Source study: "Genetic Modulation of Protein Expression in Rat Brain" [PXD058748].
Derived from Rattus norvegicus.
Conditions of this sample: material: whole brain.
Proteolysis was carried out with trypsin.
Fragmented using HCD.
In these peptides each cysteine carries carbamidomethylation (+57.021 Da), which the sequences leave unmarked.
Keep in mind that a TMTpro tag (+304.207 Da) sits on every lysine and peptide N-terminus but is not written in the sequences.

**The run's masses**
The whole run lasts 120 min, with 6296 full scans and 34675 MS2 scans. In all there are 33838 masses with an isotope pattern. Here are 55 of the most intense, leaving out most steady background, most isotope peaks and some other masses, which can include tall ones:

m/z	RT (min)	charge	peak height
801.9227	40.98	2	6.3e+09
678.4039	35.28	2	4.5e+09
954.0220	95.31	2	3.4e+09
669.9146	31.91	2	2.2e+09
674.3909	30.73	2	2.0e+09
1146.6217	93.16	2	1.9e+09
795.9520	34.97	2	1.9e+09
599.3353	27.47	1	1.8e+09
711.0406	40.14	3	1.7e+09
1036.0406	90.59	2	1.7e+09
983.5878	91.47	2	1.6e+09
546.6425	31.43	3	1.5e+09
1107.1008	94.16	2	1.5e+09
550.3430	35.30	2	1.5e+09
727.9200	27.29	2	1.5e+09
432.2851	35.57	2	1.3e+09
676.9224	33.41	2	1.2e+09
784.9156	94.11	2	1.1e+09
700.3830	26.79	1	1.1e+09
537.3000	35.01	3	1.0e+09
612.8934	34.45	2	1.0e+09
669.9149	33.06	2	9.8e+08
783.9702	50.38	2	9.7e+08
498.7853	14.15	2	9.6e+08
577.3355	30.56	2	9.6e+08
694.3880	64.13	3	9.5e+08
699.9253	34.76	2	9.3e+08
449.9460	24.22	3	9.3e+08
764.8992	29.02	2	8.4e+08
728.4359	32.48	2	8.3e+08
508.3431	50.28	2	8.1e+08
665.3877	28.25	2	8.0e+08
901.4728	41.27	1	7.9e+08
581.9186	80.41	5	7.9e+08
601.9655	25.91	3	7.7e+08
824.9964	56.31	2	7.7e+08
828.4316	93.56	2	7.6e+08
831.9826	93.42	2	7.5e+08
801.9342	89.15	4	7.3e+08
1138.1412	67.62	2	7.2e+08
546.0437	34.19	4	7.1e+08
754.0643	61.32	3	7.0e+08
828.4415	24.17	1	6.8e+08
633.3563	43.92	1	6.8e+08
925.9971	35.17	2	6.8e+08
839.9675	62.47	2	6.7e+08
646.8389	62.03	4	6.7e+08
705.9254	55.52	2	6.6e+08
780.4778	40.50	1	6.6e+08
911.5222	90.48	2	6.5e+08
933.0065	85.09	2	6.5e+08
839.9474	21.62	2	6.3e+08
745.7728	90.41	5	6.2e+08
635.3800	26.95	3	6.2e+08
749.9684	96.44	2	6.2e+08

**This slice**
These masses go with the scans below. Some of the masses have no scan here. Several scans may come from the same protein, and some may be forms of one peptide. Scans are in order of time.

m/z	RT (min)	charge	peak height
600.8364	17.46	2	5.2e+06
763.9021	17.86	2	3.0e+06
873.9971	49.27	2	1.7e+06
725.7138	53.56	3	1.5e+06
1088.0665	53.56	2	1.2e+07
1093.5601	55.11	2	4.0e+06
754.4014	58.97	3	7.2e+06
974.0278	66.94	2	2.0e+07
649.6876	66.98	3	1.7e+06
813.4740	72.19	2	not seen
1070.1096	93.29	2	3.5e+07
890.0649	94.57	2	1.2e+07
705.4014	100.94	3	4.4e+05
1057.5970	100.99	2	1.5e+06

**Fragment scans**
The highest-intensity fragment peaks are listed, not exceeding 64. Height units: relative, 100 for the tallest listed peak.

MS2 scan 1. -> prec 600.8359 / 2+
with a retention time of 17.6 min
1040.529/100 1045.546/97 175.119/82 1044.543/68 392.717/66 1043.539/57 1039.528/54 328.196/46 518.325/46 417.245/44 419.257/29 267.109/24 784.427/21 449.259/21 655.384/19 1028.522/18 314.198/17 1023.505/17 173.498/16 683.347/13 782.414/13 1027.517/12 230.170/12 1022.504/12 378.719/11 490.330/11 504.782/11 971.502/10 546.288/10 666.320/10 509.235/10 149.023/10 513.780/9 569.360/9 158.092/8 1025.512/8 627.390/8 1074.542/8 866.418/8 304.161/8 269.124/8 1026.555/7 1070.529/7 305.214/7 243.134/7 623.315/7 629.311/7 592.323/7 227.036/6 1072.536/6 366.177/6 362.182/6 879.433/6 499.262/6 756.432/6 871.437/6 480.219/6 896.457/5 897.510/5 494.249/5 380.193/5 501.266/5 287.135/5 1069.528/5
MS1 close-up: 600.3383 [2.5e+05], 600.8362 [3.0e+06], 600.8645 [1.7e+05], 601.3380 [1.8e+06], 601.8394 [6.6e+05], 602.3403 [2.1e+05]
Peptide candidates:
- NVHELER (99%)
From: Myosin heavy chain 14 (Myh14, A0A8I6A9A3)
Ions assigned: y1 (175.12); y2 (304.16); y3 (417.25); y4 (546.29); y5 (683.35); y6 (782.41); b1 (419.26); b2 (518.33); b3 (655.38); b4 (784.43); b4²⁺ (392.72); b5 (897.51); b5²⁺ (449.26); b6 (1026.56); b6²⁺ (513.78); y1-NH3 (158.09); y2-NH3 (287.14); y5-NH3 (666.32); a2 (490.33); a3 (627.39); a4 (756.43); p-NH3²⁺ (592.32); internal HEL-H2O (362.18); internal VHE (366.18); internal HEL (380.19); internal HELE (509.24); intact tag (305.21)

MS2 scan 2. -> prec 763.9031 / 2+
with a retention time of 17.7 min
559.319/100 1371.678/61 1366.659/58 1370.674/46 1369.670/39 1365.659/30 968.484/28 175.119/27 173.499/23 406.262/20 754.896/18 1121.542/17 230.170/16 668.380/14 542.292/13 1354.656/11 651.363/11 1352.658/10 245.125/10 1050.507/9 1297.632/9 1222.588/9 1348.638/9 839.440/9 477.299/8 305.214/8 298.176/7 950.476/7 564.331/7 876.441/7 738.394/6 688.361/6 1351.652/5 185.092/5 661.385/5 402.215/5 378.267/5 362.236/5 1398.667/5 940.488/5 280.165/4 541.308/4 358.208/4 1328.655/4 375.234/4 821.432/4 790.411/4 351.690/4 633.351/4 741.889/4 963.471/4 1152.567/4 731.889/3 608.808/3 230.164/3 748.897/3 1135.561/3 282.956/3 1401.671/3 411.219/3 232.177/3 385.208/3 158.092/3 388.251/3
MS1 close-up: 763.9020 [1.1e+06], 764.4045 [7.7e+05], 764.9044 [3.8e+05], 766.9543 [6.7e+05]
Peptide candidates:
- TASSSTEPSISR (99%)
From: Oxysterol-binding protein (Osbpl6, A6HMH4)
Ions assigned: y1 (175.12); y3 (375.23); y5 (559.32); y6 (688.36); y8 (876.44); y9 (963.47); y10 (1050.51); y11 (1121.54); b1 (406.26); b2 (477.30); b3 (564.33); b4 (651.36); b5 (738.39); b6 (839.44); b7 (968.48); b9 (1152.57); y1-NH3 (158.09); y2-NH3 (245.13); y3-NH3 (358.21); y5-H2O (541.31); y5-NH3 (542.29); b4-H2O (633.35); b6-H2O (821.43); b7-H2O (950.48); a1 (378.27); a7 (940.49); p-H2O²⁺ (754.90); internal PS (185.09); internal PSI-H2O (280.17); internal PSI (298.18); internal PSIS (385.21); intact tag (305.21)

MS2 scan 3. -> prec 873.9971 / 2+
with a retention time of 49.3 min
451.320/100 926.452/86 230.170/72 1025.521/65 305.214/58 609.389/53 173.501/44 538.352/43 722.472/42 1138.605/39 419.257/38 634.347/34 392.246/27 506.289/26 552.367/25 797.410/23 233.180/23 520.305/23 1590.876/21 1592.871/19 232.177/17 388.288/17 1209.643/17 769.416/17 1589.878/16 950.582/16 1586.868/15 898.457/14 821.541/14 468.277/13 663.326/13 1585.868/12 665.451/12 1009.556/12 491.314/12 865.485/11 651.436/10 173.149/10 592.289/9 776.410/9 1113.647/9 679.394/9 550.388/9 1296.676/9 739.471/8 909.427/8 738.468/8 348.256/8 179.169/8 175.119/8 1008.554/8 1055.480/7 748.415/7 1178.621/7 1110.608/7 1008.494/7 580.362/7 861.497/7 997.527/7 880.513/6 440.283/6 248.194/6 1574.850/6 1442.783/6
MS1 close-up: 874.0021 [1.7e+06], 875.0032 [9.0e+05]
Peptide candidates:
- NTNYEVLASK (99%)
From: Diacylglycerol kinase (Dgke, A0A096UWG9)
Ions assigned: y1 (451.32); y2 (538.35); y3 (609.39); y4 (722.47); y5 (821.54); y6 (950.58); y7 (1113.65); b1 (419.26); b2 (520.31); b3 (634.35); b4 (797.41); b5 (926.45); b6 (1025.52); b7 (1138.61); b8 (1209.64); b9 (1296.68); b5-NH3 (909.43); b6-NH3 (1008.49); a4 (769.42); a5 (898.46); a6 (997.53); a7 (1110.61); p-NH3²⁺ (865.49); intact tag (305.21)
Probable second peptide in the scan: SVSTSLESTVK [z=2] - b2 (491.31); y2 (550.39); y3 (651.44); b4 (679.39); y4 (738.47); b7 (1008.55)

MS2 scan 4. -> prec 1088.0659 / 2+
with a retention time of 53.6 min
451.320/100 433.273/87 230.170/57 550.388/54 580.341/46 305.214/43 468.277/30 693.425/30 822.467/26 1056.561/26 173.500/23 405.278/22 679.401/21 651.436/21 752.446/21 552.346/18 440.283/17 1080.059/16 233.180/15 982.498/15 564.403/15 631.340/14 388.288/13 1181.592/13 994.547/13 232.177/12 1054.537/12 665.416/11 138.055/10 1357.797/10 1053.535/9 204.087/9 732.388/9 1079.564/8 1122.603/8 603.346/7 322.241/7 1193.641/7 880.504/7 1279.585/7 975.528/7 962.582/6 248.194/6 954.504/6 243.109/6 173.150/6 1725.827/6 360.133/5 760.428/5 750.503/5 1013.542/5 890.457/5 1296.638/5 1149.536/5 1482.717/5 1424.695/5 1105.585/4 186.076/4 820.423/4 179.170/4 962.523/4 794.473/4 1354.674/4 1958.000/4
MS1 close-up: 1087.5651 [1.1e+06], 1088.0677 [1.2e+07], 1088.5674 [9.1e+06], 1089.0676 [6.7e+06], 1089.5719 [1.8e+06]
Peptide candidates:
- QFLECAQNQSDVK (99%)
From: RCG21454 (Zbed5, A6J0P3)
Ions assigned: y1 (451.32); y2 (550.39); y3 (665.42); y4 (752.45); y5 (880.50); y6 (994.55); y7 (1122.60); y8 (1193.64); y10 (1482.72); b1 (433.27); b2 (580.34); b3 (693.43); b4 (822.47); b5 (982.50); b6 (1053.54); b7 (1181.59); y7-NH3 (1105.59); y12-NH3 (1725.83); a1 (405.28); a2 (552.35); a4 (794.47); a5 (954.50); p-NH3²⁺ (1079.56); internal QN (243.11); internal CAQ (360.13); intact tag (305.21); b6 isotope (1054.54); p-NH3²⁺ isotope (1080.06)

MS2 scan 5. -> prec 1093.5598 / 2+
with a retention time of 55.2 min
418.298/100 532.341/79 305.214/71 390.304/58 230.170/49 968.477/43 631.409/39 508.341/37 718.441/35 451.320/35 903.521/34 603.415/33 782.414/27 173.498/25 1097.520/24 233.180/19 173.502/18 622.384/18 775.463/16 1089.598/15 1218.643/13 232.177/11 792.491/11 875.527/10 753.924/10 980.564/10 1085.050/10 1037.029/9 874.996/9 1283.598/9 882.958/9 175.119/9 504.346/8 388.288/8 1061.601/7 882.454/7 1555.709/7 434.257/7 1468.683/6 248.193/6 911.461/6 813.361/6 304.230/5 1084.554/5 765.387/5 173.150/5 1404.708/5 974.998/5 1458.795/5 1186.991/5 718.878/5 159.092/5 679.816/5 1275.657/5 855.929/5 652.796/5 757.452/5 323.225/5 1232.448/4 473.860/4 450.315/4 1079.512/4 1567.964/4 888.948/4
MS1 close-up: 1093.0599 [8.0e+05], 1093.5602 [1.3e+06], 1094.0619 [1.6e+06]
Peptide candidates:
- INVSGQWEGECNGK (99%)
From: Adapter molecule crk (Crk, Q63768)
Ions assigned: y1 (451.32); y2 (508.34); y3 (622.38); y4 (782.41); y5 (911.46); y6 (968.48); y7 (1097.52); y8 (1283.60); y10 (1468.68); y11 (1555.71); b1 (418.30); b2 (532.34); b3 (631.41); b4 (718.44); b5 (775.46); b6 (903.52); b7 (1089.60); b8 (1218.64); b9 (1275.66); b10 (1404.71); y4-NH3 (765.39); y7-H2O (1079.51); b5-H2O (757.45); a1 (390.30); a2 (504.35); a3 (603.42); a6 (875.53); a7 (1061.60); p-H2O²⁺ (1084.55); p-NH3²⁺ (1085.05); imm. W (159.09); intact tag (305.21)

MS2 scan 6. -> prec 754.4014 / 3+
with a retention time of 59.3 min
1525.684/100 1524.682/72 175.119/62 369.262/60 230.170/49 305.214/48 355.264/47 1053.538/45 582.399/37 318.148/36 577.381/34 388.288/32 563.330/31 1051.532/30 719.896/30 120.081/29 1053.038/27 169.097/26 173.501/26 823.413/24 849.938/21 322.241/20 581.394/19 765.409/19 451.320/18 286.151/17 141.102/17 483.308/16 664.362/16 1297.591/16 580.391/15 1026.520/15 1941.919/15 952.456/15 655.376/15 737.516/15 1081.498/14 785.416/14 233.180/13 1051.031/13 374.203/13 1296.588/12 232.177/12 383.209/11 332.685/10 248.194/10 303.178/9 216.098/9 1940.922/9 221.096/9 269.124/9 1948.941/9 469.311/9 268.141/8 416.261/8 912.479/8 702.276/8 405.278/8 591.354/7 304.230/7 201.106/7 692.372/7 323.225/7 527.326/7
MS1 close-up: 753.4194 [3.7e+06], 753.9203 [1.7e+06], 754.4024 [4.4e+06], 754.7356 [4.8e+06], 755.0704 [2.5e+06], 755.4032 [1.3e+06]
Peptide candidates:
- KPMSQEEMEFIQR (99%)
From: Alpha-ketoglutarate dehydrogenase subunit 4 (Kgd4, A0A8I6GIV1)
Ions assigned: y1 (175.12); y2 (303.18); y3 (416.26); y4 (563.33); y5 (692.37); y6 (823.41); y7 (952.46); y8 (1081.50); y10 (1296.59); y12 (1524.68); b1 (737.52); b1²⁺ (369.26); b3²⁺ (483.31); b6²⁺ (655.38); b7²⁺ (719.90); b8²⁺ (785.42); b9²⁺ (849.94); y2-NH3 (286.15); internal PMSQEE (702.28); imm. F (120.08); intact tag (305.21); y10 isotope (1297.59); y12 isotope (1525.68)

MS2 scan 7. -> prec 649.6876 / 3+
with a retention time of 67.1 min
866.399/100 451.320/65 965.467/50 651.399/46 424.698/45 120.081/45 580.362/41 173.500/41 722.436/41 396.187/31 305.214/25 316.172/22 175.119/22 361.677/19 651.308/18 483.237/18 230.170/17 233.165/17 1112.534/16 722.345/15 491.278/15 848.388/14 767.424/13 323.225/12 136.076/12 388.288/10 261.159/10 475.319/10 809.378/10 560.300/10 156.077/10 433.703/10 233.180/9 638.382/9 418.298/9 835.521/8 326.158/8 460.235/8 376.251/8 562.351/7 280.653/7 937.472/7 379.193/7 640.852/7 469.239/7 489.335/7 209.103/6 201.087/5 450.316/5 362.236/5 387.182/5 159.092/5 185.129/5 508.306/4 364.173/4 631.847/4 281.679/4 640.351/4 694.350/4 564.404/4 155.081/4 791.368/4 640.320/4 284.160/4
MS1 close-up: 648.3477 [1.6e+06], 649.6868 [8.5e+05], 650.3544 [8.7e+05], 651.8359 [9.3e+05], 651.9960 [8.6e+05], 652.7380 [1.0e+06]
Peptide candidates:
- ADCASGVFLAAEK (99%)
From: AP-1 complex subunit gamma (Ap1g1, A0A8I5Y697)
Ions assigned: y1 (451.32); y2 (580.36); y3 (651.40); y4 (722.44); y5 (835.52); b1 (376.25); b2 (491.28); b3 (651.31); b4 (722.35); b5 (809.38); b6 (866.40); b7 (965.47); b8 (1112.53); y2-H2O (562.35); y2-H2O²⁺ (281.68); b5-H2O (791.37); b6-H2O (848.39); a4 (694.35); a7 (937.47); internal LA (185.13); internal AE (201.09); internal FL-CO (233.17); internal FL (261.16); imm. F (120.08); intact tag (305.21)

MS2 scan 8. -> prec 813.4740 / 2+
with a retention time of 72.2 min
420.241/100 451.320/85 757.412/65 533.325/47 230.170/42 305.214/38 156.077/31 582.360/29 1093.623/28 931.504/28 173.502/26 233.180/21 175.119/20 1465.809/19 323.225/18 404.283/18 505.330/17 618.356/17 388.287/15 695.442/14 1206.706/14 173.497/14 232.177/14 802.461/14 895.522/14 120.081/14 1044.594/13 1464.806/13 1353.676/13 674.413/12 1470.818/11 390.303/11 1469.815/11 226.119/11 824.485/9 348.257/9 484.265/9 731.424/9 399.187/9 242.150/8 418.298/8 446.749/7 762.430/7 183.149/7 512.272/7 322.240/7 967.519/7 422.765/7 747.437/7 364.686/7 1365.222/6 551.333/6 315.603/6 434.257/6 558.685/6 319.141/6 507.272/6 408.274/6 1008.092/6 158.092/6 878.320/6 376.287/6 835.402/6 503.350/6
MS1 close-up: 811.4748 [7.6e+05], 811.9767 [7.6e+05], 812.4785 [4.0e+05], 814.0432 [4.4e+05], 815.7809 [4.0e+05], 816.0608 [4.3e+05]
Peptide candidates:
- DLPTAELMK (99%)
From: Complement component C8 beta chain (C8b, P55314)
Ions assigned: y1 (451.32); y2 (582.36); y3 (695.44); y4 (824.49); y5 (895.52); y7 (1093.62); y8 (1206.71); b1 (420.24); b2 (533.33); b4 (731.42); b5 (802.46); b6 (931.50); b7 (1044.59); a2 (505.33); internal PTAE (399.19); internal PTAEL (512.27); intact tag (305.21)

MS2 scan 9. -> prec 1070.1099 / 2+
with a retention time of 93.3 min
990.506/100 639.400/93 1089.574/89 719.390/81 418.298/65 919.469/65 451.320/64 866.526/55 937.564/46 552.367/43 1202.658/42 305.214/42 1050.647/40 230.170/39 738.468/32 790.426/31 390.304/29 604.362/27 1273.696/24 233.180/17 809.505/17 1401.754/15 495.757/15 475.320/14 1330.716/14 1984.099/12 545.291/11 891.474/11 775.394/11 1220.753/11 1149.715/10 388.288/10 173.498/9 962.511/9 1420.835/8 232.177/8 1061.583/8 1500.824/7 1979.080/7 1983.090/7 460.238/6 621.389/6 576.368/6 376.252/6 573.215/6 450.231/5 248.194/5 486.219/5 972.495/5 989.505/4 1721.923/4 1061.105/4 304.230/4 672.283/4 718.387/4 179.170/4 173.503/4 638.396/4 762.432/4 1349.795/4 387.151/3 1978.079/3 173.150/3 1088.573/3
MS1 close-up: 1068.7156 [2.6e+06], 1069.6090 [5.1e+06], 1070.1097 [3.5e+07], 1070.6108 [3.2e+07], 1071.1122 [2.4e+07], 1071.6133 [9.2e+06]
Peptide candidates:
- LGEDAEAVLAGAVSTK (99%)
From: Mitochondrial coenzyme A transporter SLC25A42 (Slc25a42, P0C546)
Ions assigned: y1 (451.32); y2 (552.37); y3 (639.40); y4 (738.47); y5 (809.51); y6 (866.53); y7 (937.56); y8 (1050.65); y9 (1149.72); y10 (1220.75); y11 (1349.80); y12 (1420.84); y15 (1721.92); b1 (418.30); b2 (475.32); b3 (604.36); b4 (719.39); b5 (790.43); b6 (919.47); b7 (990.51); b8 (1089.57); b9 (1202.66); b10 (1273.70); b11 (1330.72); b12 (1401.75); b13 (1500.82); y3-H2O (621.39); b7-H2O (972.50); a1 (390.30); a3 (576.37); a5 (762.43); a6 (891.47); a7 (962.51); a8 (1061.58); p-H2O²⁺ (1061.11); internal DAEA (387.15); intact tag (305.21)

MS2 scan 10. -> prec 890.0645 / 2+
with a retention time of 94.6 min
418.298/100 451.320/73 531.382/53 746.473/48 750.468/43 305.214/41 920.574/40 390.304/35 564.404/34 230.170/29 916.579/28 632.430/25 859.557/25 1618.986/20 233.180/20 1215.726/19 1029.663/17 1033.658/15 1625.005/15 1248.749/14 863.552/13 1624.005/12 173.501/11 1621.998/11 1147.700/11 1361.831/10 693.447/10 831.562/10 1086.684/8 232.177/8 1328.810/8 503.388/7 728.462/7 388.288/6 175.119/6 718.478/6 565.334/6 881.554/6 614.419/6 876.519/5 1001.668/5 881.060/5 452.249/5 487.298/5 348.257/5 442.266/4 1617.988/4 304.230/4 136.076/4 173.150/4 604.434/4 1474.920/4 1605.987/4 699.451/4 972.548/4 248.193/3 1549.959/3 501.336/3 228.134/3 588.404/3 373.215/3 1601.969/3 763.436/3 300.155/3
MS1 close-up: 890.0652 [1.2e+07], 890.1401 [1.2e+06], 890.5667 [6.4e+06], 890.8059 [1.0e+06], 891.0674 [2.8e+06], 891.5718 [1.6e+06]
Peptide candidates:
- LLTNLGLGEIK (99%)
From: Solute carrier family 39 member 10 (Slc39a10, D4A517)
Ions assigned: y1 (451.32); y2 (564.40); y3 (693.45); y4 (750.47); y5 (863.55); y6 (920.57); y7 (1033.66); y8 (1147.70); y9 (1248.75); y10 (1361.83); b1 (418.30); b2 (531.38); b3 (632.43); b4 (746.47); b5 (859.56); b6 (916.58); b7 (1029.66); b8 (1086.68); b9 (1215.73); b10 (1328.81); b3-H2O (614.42); b4-H2O (728.46); a1 (390.30); a2 (503.39); a3 (604.43); a4 (718.48); a5 (831.56); a7 (1001.67); p-H2O²⁺ (881.06); p-NH3²⁺ (881.55); internal NL (228.13); internal LGE (300.16); internal LTNL (442.27); intact tag (305.21)

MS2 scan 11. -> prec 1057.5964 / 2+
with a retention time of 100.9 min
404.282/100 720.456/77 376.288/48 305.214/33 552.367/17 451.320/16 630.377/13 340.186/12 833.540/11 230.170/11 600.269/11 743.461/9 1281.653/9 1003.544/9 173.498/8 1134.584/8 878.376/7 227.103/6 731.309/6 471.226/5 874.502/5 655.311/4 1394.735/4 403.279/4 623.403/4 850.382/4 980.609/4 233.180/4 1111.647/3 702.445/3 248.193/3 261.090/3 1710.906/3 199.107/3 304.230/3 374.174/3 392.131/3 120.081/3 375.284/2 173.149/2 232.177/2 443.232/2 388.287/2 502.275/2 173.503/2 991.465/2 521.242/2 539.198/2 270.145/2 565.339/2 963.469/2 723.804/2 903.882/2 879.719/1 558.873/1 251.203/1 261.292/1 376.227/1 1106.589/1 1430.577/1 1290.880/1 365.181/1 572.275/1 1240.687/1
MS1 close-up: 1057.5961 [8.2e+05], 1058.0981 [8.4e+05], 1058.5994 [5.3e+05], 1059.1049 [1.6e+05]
Peptide candidates:
- VPELMEMFLPATK (99%)
From: AP-1 complex subunit gamma (Ap1g1, A0A8I5Y697)
Ions assigned: y1 (451.32); y2 (552.37); y3 (623.40); y4 (720.46); y5 (833.54); y6 (980.61); y7 (1111.65); y8 (1240.69); y12 (1710.91); b1 (404.28); b3 (630.38); b4 (743.46); b5 (874.50); b6 (1003.54); b7 (1134.58); b8 (1281.65); b9 (1394.74); y4-H2O (702.45); a1 (376.29); a7 (1106.59); internal PE-CO (199.11); internal PE (227.10); internal ME (261.09); internal PAT (270.15); internal PEL (340.19); internal ELM (374.17); internal MEM (392.13); internal PELM (471.23); internal EMFL (521.24); internal MEMF (539.20); internal PELME (600.27); internal PELMEM (731.31); imm. F (120.08); intact tag (305.21)

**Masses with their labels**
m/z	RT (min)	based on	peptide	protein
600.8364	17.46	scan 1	NVHELER	Myh14
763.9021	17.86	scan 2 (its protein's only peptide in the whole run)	TASSSTEPSISR	Osbpl6 (rests on one peptide)
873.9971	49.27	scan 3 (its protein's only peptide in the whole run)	NTNYEVLASK	Dgke (rests on one peptide)
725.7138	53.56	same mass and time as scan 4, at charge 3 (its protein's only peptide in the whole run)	QFLECAQNQSDVK	Zbed5 (rests on one peptide)
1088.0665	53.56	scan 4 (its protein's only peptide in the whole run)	QFLECAQNQSDVK	Zbed5 (rests on one peptide)
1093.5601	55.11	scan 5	INVSGQWEGECNGK	Crk
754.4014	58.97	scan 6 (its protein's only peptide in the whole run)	KPMSQEEMEFIQR	Kgd4 (rests on one peptide)
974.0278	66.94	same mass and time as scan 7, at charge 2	ADCASGVFLAAEK	Ap1g1
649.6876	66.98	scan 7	ADCASGVFLAAEK	Ap1g1
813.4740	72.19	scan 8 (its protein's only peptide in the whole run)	DLPTAELMK	C8b (rests on one peptide)
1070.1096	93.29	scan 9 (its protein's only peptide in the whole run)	LGEDAEAVLAGAVSTK	Slc25a42 (rests on one peptide)
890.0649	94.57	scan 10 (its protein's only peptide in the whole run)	LLTNLGLGEIK	Slc39a10 (rests on one peptide)
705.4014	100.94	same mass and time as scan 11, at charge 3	VPELMEMFLPATK	Ap1g1
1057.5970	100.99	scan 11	VPELMEMFLPATK	Ap1g1

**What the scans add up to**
- Scans 7 and 11: 2 peptides of AP-1 complex subunit gamma (Ap1g1, A0A8I5Y697). These scans cover residues 196-208 and 426-438 of its 850 residues.